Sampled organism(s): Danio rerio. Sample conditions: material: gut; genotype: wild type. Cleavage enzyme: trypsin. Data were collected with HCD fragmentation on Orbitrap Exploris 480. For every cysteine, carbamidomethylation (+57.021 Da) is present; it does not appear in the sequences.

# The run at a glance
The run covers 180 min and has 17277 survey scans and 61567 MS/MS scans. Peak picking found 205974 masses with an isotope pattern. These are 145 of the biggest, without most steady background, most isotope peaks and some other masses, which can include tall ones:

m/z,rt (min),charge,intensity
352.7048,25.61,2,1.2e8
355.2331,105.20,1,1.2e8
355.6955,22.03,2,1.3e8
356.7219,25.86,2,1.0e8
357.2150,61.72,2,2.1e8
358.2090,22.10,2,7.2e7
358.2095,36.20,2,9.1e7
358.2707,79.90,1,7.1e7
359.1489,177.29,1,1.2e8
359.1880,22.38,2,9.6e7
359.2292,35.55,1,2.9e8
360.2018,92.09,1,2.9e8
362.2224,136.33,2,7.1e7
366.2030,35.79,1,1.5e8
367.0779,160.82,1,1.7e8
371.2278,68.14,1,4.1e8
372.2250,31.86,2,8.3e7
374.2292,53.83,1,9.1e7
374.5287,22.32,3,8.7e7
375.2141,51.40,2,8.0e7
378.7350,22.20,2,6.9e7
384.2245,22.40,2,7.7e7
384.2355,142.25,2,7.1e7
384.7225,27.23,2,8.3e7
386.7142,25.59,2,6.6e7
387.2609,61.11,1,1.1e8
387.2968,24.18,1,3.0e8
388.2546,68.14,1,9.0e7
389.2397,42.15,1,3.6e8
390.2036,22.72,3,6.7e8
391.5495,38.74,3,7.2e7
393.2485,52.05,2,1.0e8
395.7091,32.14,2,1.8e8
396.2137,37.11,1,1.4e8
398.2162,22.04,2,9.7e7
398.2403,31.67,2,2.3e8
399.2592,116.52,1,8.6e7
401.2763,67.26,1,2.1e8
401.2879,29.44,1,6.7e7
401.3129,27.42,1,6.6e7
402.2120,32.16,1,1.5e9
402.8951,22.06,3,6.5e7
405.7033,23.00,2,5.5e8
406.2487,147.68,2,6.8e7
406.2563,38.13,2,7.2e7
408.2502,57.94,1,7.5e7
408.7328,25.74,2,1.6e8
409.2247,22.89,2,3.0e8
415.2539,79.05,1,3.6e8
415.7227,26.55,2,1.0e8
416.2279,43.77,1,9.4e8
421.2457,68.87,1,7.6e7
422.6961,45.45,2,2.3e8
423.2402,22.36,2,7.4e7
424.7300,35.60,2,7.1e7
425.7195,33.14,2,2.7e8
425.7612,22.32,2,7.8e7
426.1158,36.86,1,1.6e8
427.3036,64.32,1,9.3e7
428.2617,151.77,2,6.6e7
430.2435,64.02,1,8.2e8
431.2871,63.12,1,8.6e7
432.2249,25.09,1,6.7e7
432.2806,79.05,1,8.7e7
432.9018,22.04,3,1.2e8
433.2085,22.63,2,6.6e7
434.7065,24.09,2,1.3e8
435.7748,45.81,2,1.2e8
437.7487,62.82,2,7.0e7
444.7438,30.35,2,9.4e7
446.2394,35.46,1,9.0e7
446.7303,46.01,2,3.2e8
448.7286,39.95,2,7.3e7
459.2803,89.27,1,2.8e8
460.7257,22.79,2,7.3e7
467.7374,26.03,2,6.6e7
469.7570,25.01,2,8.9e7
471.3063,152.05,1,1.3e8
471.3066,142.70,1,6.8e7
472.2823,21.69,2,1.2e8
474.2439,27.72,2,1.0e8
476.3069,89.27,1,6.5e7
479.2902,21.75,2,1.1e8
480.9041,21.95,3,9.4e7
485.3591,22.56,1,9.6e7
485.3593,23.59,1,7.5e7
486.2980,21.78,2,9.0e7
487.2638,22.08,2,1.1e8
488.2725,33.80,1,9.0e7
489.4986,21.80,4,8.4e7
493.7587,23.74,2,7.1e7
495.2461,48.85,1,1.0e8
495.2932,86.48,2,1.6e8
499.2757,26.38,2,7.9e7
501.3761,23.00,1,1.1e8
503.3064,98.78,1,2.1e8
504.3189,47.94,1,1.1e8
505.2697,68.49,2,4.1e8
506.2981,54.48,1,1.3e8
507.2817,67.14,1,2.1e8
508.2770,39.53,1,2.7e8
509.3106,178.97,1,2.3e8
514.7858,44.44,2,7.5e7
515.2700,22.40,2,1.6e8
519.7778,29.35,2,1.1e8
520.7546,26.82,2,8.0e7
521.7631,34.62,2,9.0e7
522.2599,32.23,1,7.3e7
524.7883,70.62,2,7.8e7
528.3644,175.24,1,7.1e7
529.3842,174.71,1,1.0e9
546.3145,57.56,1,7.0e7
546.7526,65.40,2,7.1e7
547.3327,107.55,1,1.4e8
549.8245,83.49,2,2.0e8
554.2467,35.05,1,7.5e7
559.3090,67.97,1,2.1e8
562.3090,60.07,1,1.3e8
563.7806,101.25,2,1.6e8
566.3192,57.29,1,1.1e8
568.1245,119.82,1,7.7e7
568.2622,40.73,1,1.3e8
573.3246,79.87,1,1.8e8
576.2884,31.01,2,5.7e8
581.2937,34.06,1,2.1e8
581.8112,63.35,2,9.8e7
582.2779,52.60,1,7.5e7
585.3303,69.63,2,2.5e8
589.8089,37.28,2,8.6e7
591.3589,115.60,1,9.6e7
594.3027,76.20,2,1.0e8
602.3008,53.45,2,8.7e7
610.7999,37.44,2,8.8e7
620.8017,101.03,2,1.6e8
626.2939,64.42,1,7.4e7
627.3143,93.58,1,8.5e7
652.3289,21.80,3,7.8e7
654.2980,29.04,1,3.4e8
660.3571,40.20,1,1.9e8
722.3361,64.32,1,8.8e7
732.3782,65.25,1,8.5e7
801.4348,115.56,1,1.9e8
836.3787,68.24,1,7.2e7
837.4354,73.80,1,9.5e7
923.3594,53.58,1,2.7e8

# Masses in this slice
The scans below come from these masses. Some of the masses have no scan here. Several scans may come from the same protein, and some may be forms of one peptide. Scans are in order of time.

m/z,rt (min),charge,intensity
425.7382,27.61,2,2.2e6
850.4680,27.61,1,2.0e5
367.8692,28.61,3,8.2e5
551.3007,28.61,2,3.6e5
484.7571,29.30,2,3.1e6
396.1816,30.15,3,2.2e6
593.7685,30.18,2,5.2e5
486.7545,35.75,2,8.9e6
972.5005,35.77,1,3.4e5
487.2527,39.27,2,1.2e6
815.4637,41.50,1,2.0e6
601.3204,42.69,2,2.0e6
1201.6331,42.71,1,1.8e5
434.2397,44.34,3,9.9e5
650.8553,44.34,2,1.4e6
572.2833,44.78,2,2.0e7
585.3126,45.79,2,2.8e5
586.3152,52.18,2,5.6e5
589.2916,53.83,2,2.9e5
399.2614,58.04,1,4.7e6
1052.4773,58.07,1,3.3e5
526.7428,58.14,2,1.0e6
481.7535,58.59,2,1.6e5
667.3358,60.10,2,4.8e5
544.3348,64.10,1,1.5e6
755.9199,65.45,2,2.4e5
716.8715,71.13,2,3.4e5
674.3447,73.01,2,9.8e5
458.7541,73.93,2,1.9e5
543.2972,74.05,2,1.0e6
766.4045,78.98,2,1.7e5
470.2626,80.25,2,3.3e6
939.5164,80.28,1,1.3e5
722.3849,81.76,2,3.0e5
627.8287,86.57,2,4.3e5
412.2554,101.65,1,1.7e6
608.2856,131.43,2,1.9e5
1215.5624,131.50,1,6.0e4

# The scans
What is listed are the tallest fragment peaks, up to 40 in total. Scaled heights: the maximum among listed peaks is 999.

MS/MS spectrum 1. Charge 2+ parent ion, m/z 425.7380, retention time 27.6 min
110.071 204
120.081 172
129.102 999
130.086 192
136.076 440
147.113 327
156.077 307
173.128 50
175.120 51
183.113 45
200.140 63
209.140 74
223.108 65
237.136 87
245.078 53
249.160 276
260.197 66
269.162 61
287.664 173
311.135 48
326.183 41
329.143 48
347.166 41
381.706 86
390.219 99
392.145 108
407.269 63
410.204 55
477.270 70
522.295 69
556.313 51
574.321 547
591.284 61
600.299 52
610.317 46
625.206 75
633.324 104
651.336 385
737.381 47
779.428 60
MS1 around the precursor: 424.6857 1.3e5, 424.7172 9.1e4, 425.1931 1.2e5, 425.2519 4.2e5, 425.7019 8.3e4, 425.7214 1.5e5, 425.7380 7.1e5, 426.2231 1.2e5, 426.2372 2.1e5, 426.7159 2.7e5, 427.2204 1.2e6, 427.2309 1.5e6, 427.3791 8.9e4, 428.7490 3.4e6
Candidate peptides:
#1 AKEDFLK: high, 90%
Ion assignments:
  120.081 imm(F)
  129.102 y1-H2O+
  130.086 y1-NH3+
  147.113 y1+
  183.113 b2-NH3+
  200.140 b2+
  260.197 y2+
  381.706 y6-NH3++
  390.219 y6++
  392.145 EDF internal
  407.269 y3+
  522.295 y4+
  591.284 b5+
  633.324 y5-H2O+
  651.336 y5+
  779.428 y6+

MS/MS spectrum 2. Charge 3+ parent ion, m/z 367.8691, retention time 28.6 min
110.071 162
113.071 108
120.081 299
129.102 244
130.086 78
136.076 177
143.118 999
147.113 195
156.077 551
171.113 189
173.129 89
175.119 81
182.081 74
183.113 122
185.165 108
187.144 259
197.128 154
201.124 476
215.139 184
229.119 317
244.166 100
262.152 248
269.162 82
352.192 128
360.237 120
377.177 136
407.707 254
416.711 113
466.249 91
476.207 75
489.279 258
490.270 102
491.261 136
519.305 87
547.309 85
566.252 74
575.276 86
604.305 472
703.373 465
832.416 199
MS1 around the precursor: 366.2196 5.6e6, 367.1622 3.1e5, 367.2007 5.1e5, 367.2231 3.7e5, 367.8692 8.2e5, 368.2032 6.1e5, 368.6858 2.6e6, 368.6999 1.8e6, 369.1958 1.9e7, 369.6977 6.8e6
Candidate peptides:
#1 GLVEVDEGRK: very high, 99%
Ion assignments:
  129.102 y1-H2O+
  130.086 y1-NH3+
  143.118 a2+
  147.113 y1+
  171.113 b2+
  201.124 VE-CO internal
  229.119 VE internal
  352.192 y6++
  360.237 y3+
  407.707 y7-H2O++
  416.711 y7++
  466.249 y8++
  489.279 y4+
  604.305 y5+
  703.373 y6+
  832.416 y7+

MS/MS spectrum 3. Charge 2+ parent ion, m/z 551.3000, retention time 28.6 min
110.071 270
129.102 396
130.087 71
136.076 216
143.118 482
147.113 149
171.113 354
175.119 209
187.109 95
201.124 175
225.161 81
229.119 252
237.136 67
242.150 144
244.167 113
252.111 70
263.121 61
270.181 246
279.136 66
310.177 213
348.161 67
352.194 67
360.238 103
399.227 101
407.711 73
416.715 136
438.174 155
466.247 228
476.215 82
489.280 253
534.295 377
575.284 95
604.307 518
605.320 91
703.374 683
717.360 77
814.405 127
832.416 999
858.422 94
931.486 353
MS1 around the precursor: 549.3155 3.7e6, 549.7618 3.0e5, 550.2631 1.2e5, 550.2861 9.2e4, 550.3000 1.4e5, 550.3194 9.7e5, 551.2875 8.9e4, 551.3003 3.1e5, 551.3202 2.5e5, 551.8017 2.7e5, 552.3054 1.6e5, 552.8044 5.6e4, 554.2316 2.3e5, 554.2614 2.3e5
The same neutral mass as scan 2, at another charge and at about the same time. Recurring here: that scan's y3+, y4+, y5+, y6+, y6++, y7+, y7++ and y8++.
Candidate peptides:
#1 GLVEVDEGRK: very high, 99%
Ion assignments:
  129.102 y1-H2O+
  130.087 y1-NH3+
  143.118 a2+
  147.113 y1+
  171.113 b2+
  201.124 VE-CO internal
  229.119 VE internal
  270.181 b3+
  352.194 y6++
  360.238 y3+
  399.227 b4+
  407.711 y7-H2O++
  416.715 y7++
  466.247 y8++
  489.280 y4+
  604.307 y5+
  703.374 y6+
  814.405 y7-H2O+
  832.416 y7+
  931.486 y8+

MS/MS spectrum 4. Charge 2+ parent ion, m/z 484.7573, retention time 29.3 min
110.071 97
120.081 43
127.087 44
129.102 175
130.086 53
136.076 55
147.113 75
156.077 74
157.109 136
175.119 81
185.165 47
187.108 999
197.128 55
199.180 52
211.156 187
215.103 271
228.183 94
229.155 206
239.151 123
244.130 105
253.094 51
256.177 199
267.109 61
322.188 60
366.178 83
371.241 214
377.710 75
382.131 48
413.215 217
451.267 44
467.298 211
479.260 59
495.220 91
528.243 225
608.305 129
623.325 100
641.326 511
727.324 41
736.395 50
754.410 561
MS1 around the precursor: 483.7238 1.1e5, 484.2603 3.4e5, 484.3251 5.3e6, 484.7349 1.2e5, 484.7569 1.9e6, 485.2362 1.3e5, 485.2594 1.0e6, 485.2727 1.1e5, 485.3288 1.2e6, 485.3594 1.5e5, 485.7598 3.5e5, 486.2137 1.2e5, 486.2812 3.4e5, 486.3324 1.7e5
Candidate peptides:
#1 DVILDHEK: very high, 99%
Ion assignments:
  110.071 imm(H)
  129.102 y1-H2O+
  130.086 y1-NH3+
  147.113 y1+
  187.108 a2+
  215.103 b2+
  253.094 DH internal
  267.109 HE internal
  366.178 LDH internal
  377.710 y6++
  413.215 y3+
  479.260 ILDH internal
  495.220 LDHE internal
  528.243 y4+
  641.326 y5+
  736.395 y6-H2O+
  754.410 y6+

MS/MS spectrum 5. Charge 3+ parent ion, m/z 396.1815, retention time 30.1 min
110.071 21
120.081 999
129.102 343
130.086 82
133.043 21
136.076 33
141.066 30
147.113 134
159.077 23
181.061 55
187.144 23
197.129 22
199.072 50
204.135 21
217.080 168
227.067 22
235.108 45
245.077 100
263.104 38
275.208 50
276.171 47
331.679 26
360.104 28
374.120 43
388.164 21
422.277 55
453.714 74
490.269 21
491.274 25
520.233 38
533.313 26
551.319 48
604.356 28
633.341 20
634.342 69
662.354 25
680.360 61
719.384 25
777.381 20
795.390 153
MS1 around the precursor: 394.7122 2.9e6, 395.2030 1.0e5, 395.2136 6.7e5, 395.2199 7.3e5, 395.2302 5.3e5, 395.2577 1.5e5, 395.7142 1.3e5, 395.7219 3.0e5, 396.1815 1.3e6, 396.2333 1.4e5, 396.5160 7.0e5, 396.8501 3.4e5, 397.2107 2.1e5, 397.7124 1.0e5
Candidate peptides:
#1 FDEDEEFKK: very high, 99%
Ion assignments:
  120.081 imm(F)
  129.102 y1-H2O+
  130.086 y1-NH3+
  147.113 y1+
  217.080 DE-CO internal
  227.067 DE-H2O internal
  235.108 a2+
  245.077 DE internal
  263.104 b2+
  275.208 y2+
  276.171 FK internal
  331.679 y5-H2O++
  360.104 DED internal
  374.120 EDE internal
  422.277 y3+
  453.714 y7-H2O++
  520.233 y8++
  533.313 y4-H2O+
  551.319 y4+
  662.354 y5-H2O+
  680.360 y5+
  777.381 y6-H2O+
  795.390 y6+

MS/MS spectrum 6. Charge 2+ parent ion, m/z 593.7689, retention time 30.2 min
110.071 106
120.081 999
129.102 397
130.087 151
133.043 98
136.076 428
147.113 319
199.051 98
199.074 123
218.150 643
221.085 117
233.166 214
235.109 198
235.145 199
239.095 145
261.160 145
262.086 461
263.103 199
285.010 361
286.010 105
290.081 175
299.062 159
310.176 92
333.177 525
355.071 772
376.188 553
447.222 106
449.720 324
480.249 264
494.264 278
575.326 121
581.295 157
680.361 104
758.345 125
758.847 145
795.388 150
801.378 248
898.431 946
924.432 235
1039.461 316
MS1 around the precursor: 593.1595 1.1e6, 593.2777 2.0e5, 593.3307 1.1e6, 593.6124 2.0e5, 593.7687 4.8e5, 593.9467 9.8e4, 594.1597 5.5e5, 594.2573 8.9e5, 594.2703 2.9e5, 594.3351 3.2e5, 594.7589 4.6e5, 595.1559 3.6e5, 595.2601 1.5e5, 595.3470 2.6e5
Same neutral mass as scan 5, in a different charge state and at about the same time. Recurring here: scan 5's b2+, y1+, y5+ and y6+.
Candidate peptides:
#1 FDEDEEFKK: very high, 99%
Ion assignments:
  120.081 imm(F)
  129.102 y1-H2O+
  130.087 y1-NH3+
  147.113 y1+
  235.109 a2+
  263.103 b2+
  680.361 y5+
  795.388 y6+
  924.432 y7+
  1039.461 y8+

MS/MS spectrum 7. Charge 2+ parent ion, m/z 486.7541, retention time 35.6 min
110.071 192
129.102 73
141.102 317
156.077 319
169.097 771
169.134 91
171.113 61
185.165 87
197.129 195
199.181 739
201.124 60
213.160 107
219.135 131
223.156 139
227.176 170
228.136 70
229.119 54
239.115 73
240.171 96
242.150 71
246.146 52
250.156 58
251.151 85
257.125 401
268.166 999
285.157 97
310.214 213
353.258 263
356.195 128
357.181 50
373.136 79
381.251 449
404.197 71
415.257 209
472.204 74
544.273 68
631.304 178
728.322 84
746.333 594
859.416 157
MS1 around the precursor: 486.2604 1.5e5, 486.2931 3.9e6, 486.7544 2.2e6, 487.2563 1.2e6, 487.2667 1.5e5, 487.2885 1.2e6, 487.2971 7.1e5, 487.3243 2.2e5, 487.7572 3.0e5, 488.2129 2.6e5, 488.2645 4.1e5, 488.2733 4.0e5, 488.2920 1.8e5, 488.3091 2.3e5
Candidate peptides:
#1 LLDSSTVTH: very high, 99%
Ion assignments:
  110.071 imm(H)
  156.077 y1+
  199.181 a2+
  227.176 b2+
  239.115 y2-H2O+
  257.125 y2+
  356.195 y3+
  544.273 y5+
  631.304 y6+
  728.322 y7-H2O+
  746.333 y7+
  859.416 y8+

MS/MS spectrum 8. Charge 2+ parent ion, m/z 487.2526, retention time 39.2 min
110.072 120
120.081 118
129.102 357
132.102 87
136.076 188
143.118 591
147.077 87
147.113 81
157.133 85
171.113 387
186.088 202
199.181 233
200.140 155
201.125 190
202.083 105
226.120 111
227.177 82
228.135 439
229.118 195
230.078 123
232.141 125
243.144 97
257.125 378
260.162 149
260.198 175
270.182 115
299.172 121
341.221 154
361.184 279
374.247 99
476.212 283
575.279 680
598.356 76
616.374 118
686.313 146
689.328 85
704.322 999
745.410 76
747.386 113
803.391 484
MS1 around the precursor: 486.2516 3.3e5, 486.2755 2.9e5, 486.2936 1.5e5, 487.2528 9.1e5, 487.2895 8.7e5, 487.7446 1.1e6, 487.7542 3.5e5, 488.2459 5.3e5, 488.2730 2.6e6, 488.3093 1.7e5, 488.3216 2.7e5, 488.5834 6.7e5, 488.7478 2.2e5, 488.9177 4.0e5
Relative to scan 3, the neutral mass is about 128.09 Da lighter. Shared peaks include that scan's b2+ and b3+. Moved by the same mass: scan 3's y3+ to 232.141 (y2+ here), y4+ to 361.184 (y3+ here), y5+ to 476.212 (y4+ here), y6+ to 575.279 (y5+ here), y7+ to 704.322 (y6+ here).
Candidate peptides:
#1 GLVEVDEGR: very high, 99%
Ion assignments:
  143.118 a2+
  171.113 b2+
  201.125 VE-CO internal
  229.118 VE internal
  232.141 y2+
  270.182 b3+
  361.184 y3+
  476.212 y4+
  575.279 y5+
  686.313 y6-H2O+
  704.322 y6+
  803.391 y7+

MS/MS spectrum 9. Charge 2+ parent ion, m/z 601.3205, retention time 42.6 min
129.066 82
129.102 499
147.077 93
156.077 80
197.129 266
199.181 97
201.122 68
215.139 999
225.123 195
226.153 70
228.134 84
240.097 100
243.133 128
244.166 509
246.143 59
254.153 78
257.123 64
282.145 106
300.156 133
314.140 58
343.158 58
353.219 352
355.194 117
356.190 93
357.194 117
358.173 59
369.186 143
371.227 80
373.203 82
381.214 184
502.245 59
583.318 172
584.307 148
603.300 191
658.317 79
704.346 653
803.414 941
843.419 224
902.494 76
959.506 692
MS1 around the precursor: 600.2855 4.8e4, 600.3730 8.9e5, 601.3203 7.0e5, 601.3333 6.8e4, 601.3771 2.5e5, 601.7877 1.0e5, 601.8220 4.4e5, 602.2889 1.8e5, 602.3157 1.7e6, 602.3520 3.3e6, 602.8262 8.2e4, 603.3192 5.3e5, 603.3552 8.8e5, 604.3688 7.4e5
Candidate peptides:
#1 EIGVVTTEEPK: very high, 99%
Ion assignments:
  129.102 y1-H2O+
  201.122 VT internal
  215.139 a2+
  225.123 b2-H2O+
  226.153 y2-H2O+
  243.133 b2+
  244.166 y2+
  282.145 b3-H2O+
  300.156 b3+
  355.194 y3-H2O+
  373.203 y3+
  381.214 b4-H2O+
  502.245 y4+
  603.300 y5+
  704.346 y6+
  803.414 y7+
  902.494 y8+
  959.506 y9+

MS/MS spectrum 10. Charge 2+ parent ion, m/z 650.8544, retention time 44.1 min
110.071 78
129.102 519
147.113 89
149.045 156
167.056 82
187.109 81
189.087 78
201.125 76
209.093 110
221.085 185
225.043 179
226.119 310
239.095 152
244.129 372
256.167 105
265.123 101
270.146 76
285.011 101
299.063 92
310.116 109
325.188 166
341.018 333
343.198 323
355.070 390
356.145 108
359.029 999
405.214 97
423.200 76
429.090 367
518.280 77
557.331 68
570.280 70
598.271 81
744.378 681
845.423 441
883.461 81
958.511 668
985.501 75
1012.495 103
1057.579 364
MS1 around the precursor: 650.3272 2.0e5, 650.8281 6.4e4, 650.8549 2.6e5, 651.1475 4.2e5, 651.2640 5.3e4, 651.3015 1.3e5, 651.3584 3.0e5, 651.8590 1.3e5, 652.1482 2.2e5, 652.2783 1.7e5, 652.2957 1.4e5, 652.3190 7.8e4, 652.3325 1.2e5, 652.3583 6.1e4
Candidate peptides:
#1 DKVLTPEELEK: very high, 99%
Ion assignments:
  129.102 y1-H2O+
  147.113 y1+
  226.119 b2-H2O+
  244.129 b2+
  325.188 b3-H2O+
  343.198 b3+
  356.145 PEE internal
  518.280 y4+
  557.331 b5+
  598.271 PEELE internal
  744.378 y6+
  845.423 y7+
  958.511 y8+
  1057.579 y9+

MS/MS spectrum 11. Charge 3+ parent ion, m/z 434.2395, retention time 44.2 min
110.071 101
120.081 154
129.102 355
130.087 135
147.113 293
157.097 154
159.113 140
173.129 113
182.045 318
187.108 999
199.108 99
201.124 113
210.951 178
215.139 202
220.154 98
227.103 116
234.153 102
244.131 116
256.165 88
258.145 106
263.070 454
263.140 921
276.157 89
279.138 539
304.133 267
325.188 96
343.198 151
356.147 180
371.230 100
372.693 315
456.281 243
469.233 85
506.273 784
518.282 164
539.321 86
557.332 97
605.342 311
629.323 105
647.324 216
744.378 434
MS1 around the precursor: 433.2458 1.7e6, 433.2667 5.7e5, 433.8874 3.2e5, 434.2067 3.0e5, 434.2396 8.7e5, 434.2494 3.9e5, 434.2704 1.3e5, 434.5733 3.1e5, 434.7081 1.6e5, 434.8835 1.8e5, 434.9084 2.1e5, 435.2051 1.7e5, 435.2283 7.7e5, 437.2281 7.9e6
Same neutral mass as scan 10, in a different charge state and at about the same time. Recurring here: that scan's b2+, b3+, b5+, y1+, y4+ and y6+.
Candidate peptides:
#1 DKVLTPEELEK: very high, 99%
Ion assignments:
  129.102 y1-H2O+
  130.087 y1-NH3+
  147.113 y1+
  227.103 b2-NH3+
  244.131 b2+
  258.145 y2-H2O+
  276.157 y2+
  325.188 b3-H2O+
  343.198 b3+
  356.147 PEE internal
  371.230 y3-H2O+
  372.693 y6++
  456.281 b4+
  469.233 PEEL internal
  518.282 y4+
  539.321 b5-H2O+
  557.332 b5+
  629.323 y5-H2O+
  647.324 y5+
  744.378 y6+

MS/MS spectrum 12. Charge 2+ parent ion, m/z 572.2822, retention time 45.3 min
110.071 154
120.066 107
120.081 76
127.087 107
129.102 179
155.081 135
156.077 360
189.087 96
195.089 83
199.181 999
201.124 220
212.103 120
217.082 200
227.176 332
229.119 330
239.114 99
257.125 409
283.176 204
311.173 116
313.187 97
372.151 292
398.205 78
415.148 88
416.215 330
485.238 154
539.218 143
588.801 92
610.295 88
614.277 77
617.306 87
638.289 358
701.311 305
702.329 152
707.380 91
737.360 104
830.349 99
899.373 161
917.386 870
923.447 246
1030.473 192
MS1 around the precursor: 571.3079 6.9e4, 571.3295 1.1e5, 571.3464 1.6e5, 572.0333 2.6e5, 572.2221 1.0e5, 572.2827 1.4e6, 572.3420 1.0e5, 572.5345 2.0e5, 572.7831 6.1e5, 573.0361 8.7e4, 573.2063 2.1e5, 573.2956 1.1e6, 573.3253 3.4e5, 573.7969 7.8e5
Candidate peptides:
#1 ILSESEIDTH: very high, 99%
Ion assignments:
  110.071 imm(H)
  156.077 y1+
  189.087 SE-CO internal
  199.181 a2+
  201.124 LS internal
  217.082 SE internal
  227.176 b2+
  229.119 ID internal
  239.114 y2-H2O+
  257.125 y2+
  372.151 y3+
  485.238 y4+
  614.277 y5+
  701.311 y6+
  830.349 y7+
  899.373 y8-H2O+
  917.386 y8+
  1030.473 y9+

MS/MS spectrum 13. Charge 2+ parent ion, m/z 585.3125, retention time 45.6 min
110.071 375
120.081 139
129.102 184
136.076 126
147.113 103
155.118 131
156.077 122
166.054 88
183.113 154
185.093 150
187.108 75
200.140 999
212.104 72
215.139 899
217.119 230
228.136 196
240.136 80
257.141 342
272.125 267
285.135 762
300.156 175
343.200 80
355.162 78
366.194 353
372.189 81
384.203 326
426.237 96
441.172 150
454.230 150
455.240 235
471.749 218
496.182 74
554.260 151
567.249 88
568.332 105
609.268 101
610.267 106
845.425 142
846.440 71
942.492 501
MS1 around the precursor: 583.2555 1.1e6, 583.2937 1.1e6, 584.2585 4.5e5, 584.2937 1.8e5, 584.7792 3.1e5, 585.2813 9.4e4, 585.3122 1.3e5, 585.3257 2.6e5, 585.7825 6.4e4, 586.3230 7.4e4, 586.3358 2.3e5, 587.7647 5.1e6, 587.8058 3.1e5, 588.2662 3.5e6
Candidate peptides:
#1 NIPNNDLIEK: moderate, 65%
#2 something unlisted: very low, 35%
Ion assignments:
  129.102 y1-H2O+
  147.113 y1+
  200.140 a2+
  228.136 b2+
  366.194 y6++
  441.172 PNND internal
  471.749 y8++
  554.260 PNNDL internal
  845.425 y7+
  942.492 y8+

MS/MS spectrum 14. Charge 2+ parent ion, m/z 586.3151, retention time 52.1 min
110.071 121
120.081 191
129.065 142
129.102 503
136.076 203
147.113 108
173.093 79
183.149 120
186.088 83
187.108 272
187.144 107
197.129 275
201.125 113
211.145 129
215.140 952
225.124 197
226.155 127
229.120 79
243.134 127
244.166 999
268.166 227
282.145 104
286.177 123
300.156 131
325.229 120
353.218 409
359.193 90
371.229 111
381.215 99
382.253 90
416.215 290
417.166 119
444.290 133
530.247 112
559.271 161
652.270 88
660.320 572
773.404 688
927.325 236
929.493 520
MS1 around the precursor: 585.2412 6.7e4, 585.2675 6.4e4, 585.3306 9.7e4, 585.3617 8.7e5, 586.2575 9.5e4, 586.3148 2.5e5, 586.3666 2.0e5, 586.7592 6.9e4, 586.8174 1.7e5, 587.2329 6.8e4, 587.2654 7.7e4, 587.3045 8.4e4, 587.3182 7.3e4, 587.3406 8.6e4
Candidate peptides:
#1 EIGVITAEDPK: very high, 99%
Ion assignments:
  129.102 y1-H2O+
  147.113 y1+
  173.093 TA internal
  215.140 a2+
  225.124 b2-H2O+
  226.155 y2-H2O+
  243.134 b2+
  244.166 y2+
  268.166 ITA-H2O internal
  282.145 b3-H2O+
  286.177 ITA internal
  300.156 b3+
  359.193 y3+
  371.229 GVIT internal
  381.215 b4-H2O+
  559.271 y5+
  660.320 y6+
  773.404 y7+
  929.493 y9+

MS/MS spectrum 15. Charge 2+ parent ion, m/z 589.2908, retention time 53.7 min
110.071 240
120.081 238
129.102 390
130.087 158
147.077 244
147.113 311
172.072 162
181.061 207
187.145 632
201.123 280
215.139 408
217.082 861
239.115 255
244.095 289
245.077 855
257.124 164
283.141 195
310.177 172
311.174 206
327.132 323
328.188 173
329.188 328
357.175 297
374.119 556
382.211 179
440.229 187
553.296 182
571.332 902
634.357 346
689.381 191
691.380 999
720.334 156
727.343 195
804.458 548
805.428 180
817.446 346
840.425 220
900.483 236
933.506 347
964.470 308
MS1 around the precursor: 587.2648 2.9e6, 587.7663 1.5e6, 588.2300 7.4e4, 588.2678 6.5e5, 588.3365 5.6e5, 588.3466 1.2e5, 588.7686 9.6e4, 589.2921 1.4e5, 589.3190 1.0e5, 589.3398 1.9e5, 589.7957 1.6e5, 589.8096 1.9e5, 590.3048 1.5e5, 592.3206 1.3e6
Candidate peptides:
#1 DEELGPQVYK: very high, 99%
Ion assignments:
  129.102 y1-H2O+
  130.087 y1-NH3+
  147.113 y1+
  217.082 a2+
  245.077 b2+
  283.141 GPQ internal
  310.177 y2+
  374.119 b3+
  382.211 GPQV internal
  634.357 y5+
  691.380 y6+
  804.458 y7+
  933.506 y8+

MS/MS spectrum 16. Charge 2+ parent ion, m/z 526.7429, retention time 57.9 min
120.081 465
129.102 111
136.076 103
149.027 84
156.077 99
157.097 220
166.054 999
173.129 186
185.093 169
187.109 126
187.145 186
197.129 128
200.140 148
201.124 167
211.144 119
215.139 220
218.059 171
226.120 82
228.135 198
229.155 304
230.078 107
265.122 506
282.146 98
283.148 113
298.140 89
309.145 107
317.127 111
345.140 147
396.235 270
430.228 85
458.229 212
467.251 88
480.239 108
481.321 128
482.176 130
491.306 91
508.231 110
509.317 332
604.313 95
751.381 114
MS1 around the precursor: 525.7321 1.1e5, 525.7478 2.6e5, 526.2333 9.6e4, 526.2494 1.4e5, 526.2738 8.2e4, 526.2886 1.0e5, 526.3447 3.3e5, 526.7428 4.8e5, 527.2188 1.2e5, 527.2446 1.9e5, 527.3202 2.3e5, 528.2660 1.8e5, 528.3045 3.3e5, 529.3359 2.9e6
Candidate peptides:
#1 ITENIGCVM(ox): very high, 99%
Ion assignments:
  166.054 y1+
  187.145 a2+
  197.129 b2-H2O+
  201.124 y2-CH4SO+
  215.139 b2+
  265.122 y2+
  317.127 GCV internal
  345.140 TEN internal
  430.228 a4+
  458.229 b4+
  482.176 y4+

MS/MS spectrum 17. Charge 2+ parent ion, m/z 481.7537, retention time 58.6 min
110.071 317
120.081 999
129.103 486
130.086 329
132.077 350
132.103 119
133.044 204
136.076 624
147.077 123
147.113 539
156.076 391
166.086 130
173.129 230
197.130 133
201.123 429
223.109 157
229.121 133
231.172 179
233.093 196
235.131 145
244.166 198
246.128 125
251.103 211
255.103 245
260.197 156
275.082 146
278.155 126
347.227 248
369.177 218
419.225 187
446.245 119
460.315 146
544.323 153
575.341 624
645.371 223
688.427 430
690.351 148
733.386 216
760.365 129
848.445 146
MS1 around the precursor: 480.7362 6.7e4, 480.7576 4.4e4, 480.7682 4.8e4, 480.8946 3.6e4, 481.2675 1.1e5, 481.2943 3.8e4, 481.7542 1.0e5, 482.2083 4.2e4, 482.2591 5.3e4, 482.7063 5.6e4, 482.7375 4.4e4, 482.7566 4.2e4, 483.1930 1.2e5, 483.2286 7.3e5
Candidate peptides:
#1 NCLDISIK: very high, 99%
Ion assignments:
  129.103 y1-H2O+
  130.086 y1-NH3+
  133.044 imm(C(cam))
  147.113 y1+
  260.197 y2+
  275.082 b2+
  347.227 y3+
  460.315 y4+
  575.341 y5+
  688.427 y6+
  848.445 y7+

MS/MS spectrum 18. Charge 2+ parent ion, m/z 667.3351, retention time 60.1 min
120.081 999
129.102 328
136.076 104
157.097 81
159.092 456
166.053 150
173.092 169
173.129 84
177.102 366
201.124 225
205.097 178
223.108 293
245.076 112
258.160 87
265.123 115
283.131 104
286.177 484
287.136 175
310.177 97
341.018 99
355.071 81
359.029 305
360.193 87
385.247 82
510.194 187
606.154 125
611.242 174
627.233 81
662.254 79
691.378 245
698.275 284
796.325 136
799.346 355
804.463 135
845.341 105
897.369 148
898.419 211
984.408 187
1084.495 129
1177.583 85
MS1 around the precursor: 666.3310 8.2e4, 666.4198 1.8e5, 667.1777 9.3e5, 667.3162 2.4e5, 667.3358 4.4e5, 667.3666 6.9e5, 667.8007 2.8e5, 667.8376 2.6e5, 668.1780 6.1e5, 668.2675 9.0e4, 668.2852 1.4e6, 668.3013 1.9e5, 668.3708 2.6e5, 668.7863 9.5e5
Against scan 15, the neutral mass is about 156.09 Da heavier. The peaks in common include that scan's y2+, y6+ and y7+.
Candidate peptides:
#1 GVDEELGPQVYK: moderate, 70%
#2 something unlisted: very low, 30%
Ion assignments:
  129.102 a2+
  136.076 imm(Y)
  157.097 b2+
  310.177 y2+
  691.378 y6+
  804.463 y7+
  1177.583 y10+

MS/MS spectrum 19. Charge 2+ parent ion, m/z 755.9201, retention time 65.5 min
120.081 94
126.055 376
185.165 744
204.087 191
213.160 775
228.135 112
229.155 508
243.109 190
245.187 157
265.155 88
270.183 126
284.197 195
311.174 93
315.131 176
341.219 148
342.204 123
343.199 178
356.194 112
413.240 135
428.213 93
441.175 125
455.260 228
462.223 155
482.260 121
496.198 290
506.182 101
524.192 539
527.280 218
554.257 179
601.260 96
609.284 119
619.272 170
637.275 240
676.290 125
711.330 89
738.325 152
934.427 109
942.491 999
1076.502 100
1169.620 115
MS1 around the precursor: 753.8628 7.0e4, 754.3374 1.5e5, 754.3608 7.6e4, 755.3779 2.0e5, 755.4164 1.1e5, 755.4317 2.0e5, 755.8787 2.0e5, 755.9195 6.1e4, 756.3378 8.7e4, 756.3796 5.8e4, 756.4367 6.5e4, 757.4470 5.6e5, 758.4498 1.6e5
Candidate peptides:
#1 IVQNIPNNDLIEK via the M+1 peak: low, 55%
#2 something unlisted: low, 45%
Ion assignments:
  185.165 a2+
  213.160 b2+
  341.219 b3+
  342.204 DLI internal
  356.194 QNI internal
  441.175 PNND internal
  455.260 b4+
  554.257 PNNDL internal
  942.491 y8+
  1169.620 y10+

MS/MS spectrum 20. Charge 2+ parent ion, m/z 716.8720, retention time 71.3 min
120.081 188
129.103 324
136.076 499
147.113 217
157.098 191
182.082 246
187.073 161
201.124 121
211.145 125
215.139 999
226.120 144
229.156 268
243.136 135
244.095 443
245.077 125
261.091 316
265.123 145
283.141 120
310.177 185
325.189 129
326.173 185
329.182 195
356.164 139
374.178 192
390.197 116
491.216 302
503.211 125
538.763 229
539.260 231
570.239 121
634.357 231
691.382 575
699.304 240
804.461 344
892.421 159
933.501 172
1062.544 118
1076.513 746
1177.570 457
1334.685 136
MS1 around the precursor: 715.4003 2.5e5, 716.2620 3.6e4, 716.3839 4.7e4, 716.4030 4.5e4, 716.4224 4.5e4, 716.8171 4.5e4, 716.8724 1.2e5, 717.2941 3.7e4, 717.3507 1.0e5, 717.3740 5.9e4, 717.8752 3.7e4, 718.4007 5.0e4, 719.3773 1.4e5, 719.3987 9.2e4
Relative to scan 15, the neutral mass is about 255.16 Da heavier. Recurring here: scan 15's y1+, y2+, y5+, y6+, y7+ and y8+.
Candidate peptides:
#1 VGVDEELGPQVYK: very high, 99%
Ion assignments:
  129.103 a2+
  136.076 imm(Y)
  147.113 y1+
  157.098 b2+
  283.141 GPQ internal
  310.177 y2+
  325.189 PQV internal
  634.357 y5+
  691.382 y6+
  804.461 y7+
  933.501 y8+
  1062.544 y9+
  1177.570 y10+

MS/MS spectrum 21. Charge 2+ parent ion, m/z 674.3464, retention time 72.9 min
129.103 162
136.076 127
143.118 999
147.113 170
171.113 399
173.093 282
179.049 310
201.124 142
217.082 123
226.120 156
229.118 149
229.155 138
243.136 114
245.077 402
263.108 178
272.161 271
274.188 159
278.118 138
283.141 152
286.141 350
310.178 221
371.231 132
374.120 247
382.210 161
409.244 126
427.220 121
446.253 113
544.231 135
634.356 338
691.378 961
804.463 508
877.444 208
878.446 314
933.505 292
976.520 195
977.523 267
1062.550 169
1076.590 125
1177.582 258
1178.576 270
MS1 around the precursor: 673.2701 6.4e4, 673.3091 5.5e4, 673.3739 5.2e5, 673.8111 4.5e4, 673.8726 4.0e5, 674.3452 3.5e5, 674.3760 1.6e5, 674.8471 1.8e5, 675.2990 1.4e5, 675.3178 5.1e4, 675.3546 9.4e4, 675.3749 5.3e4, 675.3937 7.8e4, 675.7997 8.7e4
Relative to scan 15, this peptide measures about 170.11 Da heavier. Shared peaks include scan 15's y1+, y2+, y5+, y6+, y7+ and y8+. Moved by the same mass: scan 15's b3+ to 544.231 (b5+ here).
Candidate peptides:
#1 GLDEELGPQVYK: very high, 99%
Ion assignments:
  129.103 y1-H2O+
  136.076 imm(Y)
  143.118 a2+
  147.113 y1+
  171.113 b2+
  201.124 LD-CO internal
  217.082 DE-CO internal
  226.120 PQ internal
  229.118 LD internal
  243.136 EL internal
  245.077 DE internal
  283.141 GPQ internal
  286.141 b3+
  310.178 y2+
  374.120 DEE internal
  382.210 GPQV internal
  409.244 y3+
  544.231 b5+
  634.356 y5+
  691.378 y6+
  804.463 y7+
  933.505 y8+
  1062.550 y9+
  1177.582 y10+
  1178.576 y10+ M+1

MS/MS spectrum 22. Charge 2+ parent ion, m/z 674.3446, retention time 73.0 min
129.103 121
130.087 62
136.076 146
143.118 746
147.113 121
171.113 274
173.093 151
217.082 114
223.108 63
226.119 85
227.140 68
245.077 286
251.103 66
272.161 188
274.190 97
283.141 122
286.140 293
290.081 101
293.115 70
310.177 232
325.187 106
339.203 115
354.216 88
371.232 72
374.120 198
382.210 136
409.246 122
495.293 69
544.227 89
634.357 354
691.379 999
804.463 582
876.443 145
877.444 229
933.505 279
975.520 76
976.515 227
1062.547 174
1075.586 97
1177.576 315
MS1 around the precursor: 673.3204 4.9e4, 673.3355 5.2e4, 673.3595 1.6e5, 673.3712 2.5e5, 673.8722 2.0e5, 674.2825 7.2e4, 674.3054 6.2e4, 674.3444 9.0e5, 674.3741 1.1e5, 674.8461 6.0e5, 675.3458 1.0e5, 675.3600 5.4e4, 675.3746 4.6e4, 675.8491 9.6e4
Same precursor as scan 21 and at about the same time. Shared peaks include scan 21's y2+, y3+, y5+, y6+, y7+, y8+, y9+ and y10+.
Candidate peptides:
#1 GLDEELGPQVYK: very high, 99%
Ion assignments:
  129.103 y1-H2O+
  130.087 y1-NH3+
  136.076 imm(Y)
  143.118 a2+
  147.113 y1+
  171.113 b2+
  217.082 DE-CO internal
  226.119 PQ internal
  245.077 DE internal
  283.141 GPQ internal
  286.140 b3+
  310.177 y2+
  325.187 PQV internal
  374.120 DEE internal
  382.210 GPQV internal
  409.246 y3+
  544.227 b5+
  634.357 y5+
  691.379 y6+
  804.463 y7+
  933.505 y8+
  1062.547 y9+
  1177.576 y10+

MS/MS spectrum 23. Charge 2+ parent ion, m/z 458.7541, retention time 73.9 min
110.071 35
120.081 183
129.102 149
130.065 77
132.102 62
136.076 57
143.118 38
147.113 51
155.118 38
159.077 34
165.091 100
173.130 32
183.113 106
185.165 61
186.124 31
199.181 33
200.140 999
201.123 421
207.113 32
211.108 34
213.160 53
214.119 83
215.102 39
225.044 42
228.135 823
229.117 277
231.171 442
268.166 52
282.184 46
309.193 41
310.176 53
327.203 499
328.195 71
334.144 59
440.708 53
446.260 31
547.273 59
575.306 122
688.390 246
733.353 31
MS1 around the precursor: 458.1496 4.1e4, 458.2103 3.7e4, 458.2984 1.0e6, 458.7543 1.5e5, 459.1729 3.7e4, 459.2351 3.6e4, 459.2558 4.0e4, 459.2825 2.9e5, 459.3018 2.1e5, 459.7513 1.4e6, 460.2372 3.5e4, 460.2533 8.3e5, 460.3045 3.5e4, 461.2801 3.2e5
Candidate peptides:
#1 DLLEEGLK: very high, 98%
Ion assignments:
  129.102 y1-H2O+
  147.113 y1+
  201.123 a2+
  211.108 b2-H2O+
  229.117 b2+
  446.260 y4+
  575.306 y5+
  688.390 y6+

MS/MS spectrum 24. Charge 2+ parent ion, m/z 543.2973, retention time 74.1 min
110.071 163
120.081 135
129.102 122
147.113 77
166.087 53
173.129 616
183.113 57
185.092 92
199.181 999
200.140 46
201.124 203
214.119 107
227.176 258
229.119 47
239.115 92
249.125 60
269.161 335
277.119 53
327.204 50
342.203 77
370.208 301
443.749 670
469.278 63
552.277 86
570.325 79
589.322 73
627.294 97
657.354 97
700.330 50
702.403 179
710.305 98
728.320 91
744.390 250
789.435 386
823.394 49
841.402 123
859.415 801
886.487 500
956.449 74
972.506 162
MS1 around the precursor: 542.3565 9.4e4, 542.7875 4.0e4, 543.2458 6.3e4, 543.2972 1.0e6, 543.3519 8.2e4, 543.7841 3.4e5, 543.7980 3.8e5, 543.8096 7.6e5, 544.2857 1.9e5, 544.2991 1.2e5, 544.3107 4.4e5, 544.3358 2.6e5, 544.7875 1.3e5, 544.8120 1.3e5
Against scan 7, this peptide measures about 113.09 Da heavier. Recurring here: that scan's b2+. Moved by the same mass: scan 7's y1+ to 269.161 (y2+ here), y2+ to 370.208 (y3+ here), y3+ to 469.278 (y4+ here), y5+ to 657.354 (y6+ here), y6+ to 744.390 (y7+ here).
Candidate peptides:
#1 LLDSSTVTHL: very high, 99%
Ion assignments:
  110.071 imm(H)
  173.129 TV-CO internal
  183.113 TV-H2O internal
  199.181 a2+
  201.124 TV internal
  227.176 b2+
  229.119 LD internal
  239.115 TH internal
  269.161 y2+
  342.203 b3+
  370.208 y3+
  469.278 y4+
  570.325 y5+
  657.354 y6+
  744.390 y7+
  841.402 y8-H2O+
  859.415 y8+
  972.506 y9+

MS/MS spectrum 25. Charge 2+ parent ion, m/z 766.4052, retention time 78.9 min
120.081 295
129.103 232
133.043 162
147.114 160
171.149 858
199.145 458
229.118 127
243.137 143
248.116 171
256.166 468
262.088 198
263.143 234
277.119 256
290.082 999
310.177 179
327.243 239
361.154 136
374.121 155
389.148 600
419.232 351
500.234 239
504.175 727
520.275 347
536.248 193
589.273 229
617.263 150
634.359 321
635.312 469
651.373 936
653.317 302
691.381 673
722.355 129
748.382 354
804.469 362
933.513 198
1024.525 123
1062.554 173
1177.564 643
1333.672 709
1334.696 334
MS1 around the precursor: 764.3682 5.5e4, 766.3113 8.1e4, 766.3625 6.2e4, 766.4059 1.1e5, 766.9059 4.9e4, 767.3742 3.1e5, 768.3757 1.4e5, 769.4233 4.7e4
Against scan 20, the neutral mass is about 99.07 Da heavier. The peaks in common include scan 20's y1+, y2+, y5+, y6+, y7+, y8+ and y9+. Moved by the same mass: that scan's b2+ to 256.166 (b3+ here).
Candidate peptides:
#1 VVGVDEELGPQVYK: very high, 99%
Ion assignments:
  129.103 y1-H2O+
  147.114 y1+
  171.149 a2+
  199.145 b2+
  256.166 b3+
  310.177 y2+
  374.121 DEE internal
  520.275 y4-NH3+
  634.359 y5+
  691.381 y6+
  804.469 y7+
  933.513 y8+
  1062.554 y9+
  1333.672 y12+

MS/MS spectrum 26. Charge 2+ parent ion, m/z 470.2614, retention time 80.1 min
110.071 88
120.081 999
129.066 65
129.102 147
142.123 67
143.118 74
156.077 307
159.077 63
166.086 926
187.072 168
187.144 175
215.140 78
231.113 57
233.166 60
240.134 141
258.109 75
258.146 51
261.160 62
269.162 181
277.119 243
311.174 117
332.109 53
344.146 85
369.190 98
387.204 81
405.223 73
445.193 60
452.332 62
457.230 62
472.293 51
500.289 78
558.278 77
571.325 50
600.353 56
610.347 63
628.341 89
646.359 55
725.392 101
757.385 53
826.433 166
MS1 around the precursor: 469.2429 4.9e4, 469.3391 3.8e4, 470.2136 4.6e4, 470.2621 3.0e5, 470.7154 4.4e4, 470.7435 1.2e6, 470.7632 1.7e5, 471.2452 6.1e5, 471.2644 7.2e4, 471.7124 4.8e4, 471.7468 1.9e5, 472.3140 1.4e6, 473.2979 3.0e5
Candidate peptides:
#1 ITDDLLLH: very high, 99%
Ion assignments:
  110.071 imm(H)
  156.077 y1+
  187.144 a2+
  215.140 b2+
  269.162 y2+
  332.109 TDD internal
  344.146 DDL internal
  445.193 b4+
  457.230 DDLL internal
  558.278 b5+
  725.392 y6+
  826.433 y7+

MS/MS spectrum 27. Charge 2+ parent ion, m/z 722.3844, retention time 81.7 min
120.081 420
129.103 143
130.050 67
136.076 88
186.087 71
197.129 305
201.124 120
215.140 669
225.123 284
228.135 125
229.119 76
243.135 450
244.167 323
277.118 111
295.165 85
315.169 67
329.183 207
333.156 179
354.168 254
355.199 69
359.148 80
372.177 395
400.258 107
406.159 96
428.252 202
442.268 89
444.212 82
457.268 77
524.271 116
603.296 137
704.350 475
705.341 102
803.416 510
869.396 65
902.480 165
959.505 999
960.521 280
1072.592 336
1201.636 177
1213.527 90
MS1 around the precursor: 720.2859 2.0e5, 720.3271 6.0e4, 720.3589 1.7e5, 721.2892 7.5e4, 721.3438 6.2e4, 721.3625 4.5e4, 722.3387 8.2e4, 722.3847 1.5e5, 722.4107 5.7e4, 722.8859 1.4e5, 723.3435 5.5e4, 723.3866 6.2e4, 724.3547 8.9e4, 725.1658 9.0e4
Relative to scan 9, the neutral mass is about 242.13 Da heavier. The peaks in common include scan 9's b2+, y2+, y5+, y6+, y7+, y8+ and y9+.
Candidate peptides:
#1 ELEIGVVTTEEPK: very high, 99%
Ion assignments:
  129.103 y1-H2O+
  201.124 VT internal
  215.140 a2+
  225.123 b2-H2O+
  243.135 b2+
  244.167 y2+
  354.168 b3-H2O+
  355.199 y3-H2O+
  372.177 b3+
  524.271 b5-H2O+
  603.296 y5+
  704.350 y6+
  803.416 y7+
  902.480 y8+
  959.505 y9+
  1072.592 y10+
  1201.636 y11+

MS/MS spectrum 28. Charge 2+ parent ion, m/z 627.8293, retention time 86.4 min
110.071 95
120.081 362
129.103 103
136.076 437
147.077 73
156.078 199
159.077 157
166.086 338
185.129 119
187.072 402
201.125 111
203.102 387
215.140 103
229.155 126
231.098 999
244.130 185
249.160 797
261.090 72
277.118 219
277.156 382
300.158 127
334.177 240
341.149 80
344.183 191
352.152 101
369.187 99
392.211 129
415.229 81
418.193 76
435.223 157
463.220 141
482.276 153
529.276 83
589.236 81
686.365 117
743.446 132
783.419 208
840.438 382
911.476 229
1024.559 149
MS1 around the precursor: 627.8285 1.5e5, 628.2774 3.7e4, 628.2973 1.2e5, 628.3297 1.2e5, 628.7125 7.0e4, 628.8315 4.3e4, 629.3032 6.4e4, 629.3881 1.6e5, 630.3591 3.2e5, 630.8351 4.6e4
Candidate peptides:
#1 TEIAGPGFINVH: very high, 99%
Ion assignments:
  110.071 imm(H)
  120.081 imm(F)
  156.078 y1+
  185.129 IA internal
  203.102 a2+
  231.098 b2+
  344.183 b3+
  369.187 y3+
  392.211 y7++
  482.276 y4+
  529.276 PGFIN internal
  686.365 y6+
  783.419 y7+
  840.438 y8+
  911.476 y9+
  1024.559 y10+

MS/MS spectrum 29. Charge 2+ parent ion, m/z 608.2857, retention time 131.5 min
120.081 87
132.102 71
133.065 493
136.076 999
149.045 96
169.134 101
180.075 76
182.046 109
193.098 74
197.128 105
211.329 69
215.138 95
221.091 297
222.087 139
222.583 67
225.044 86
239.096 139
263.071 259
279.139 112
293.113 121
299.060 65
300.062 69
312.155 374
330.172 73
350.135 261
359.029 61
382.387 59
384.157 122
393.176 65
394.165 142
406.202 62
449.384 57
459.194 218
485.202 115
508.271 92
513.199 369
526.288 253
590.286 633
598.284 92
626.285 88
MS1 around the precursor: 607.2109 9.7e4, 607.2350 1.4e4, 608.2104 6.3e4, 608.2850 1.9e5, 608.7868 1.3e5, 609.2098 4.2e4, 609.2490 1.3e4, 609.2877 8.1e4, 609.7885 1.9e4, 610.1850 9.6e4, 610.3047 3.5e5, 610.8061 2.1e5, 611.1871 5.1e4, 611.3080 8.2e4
Candidate peptides:
#1 YGYEIPVDM(ox)L: very high, 99%
Ion assignments:
  132.102 y1+
  136.076 imm(Y)
  169.134 PV-CO internal
  193.098 a2+
  197.128 PV internal
  215.138 y2-CH4SO+
  221.091 b2+
  263.071 DM(ox) internal
  279.139 y2+
  293.113 YE internal
  312.155 PVD internal
  350.135 GYE internal
  384.157 b3+
  394.165 y3+
  459.194 PVDM(ox) internal
  485.202 a4+
  513.199 b4+
  526.288 y5-CH4SO+
  590.286 y5+
  598.284 a5+
  626.285 b5+

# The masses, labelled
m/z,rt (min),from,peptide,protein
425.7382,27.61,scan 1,AKEDFLK,-
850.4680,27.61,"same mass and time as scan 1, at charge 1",AKEDFLK,-
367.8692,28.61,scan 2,GLVEVDEGRK,rars1
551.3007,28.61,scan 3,GLVEVDEGRK,rars1
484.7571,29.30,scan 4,DVILDHEK,rars1
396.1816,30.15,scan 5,FDEDEEFKK,rars1
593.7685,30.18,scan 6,FDEDEEFKK,rars1
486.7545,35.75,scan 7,LLDSSTVTH,psma6a
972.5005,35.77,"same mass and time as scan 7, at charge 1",LLDSSTVTH,psma6a
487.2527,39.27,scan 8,GLVEVDEGR,rars1
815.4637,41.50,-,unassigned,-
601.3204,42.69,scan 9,EIGVVTTEEPK,psma6a
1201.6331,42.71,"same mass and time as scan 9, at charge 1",EIGVVTTEEPK,psma6a
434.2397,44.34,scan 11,DKVLTPEELEK,rars1
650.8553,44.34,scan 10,DKVLTPEELEK,rars1
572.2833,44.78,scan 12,ILSESEIDTH,psma6a
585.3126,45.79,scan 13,NIPNNDLIEK (uncertain),"rars1, if the peptide is right"
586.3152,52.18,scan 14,EIGVITAEDPK,a variant or close relative of psma6a
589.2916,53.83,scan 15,DEELGPQVYK,psma6a
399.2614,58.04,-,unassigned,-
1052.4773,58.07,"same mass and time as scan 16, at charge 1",ITENIGCVM(ox),psma6a
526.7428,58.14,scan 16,ITENIGCVM(ox),psma6a
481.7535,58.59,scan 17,NCLDISIK,rars1
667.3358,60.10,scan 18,GVDEELGPQVYK (uncertain),"psma6a, if the peptide is right"
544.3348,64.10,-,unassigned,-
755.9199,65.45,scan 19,IVQNIPNNDLIEK via the M+1 peak (uncertain),"rars1, if the peptide is right"
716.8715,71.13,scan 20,VGVDEELGPQVYK,psma6a
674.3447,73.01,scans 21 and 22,GLDEELGPQVYK,a variant or close relative of psma6a
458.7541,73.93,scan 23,DLLEEGLK,rars1
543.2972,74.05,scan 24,LLDSSTVTHL,psma6a
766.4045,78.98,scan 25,VVGVDEELGPQVYK,psma6a
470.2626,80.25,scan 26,ITDDLLLH,rars1
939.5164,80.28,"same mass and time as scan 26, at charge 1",ITDDLLLH,rars1
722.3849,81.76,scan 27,ELEIGVVTTEEPK,psma6a
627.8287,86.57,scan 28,TEIAGPGFINVH,rars1
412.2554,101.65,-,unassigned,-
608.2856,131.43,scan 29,YGYEIPVDM(ox)L,psma6a
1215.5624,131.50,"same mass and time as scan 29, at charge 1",YGYEIPVDM(ox)L,psma6a

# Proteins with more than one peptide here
- Scans 2, 3, 4, 5, 6, 8, 10, 11, 17, 23, 26 and 28: 9 peptides of Arginine--tRNA ligase, cytoplasmic (rars1, Q7ZVF4). These scans cover residues 155-166, 281-289, 325-332, 354-363, 465-472, 484-494, 564-571 and 589-596 of its 661 residues. Scans 13 and 19 may belong here too.
- Scans 7, 9, 12, 14, 15, 16, 20, 21, 22, 24, 25, 27 and 29: 12 peptides of Proteasome subunit alpha type (psma6a, Q7SXN6) or of its close relatives. Scan 18 may belong here too.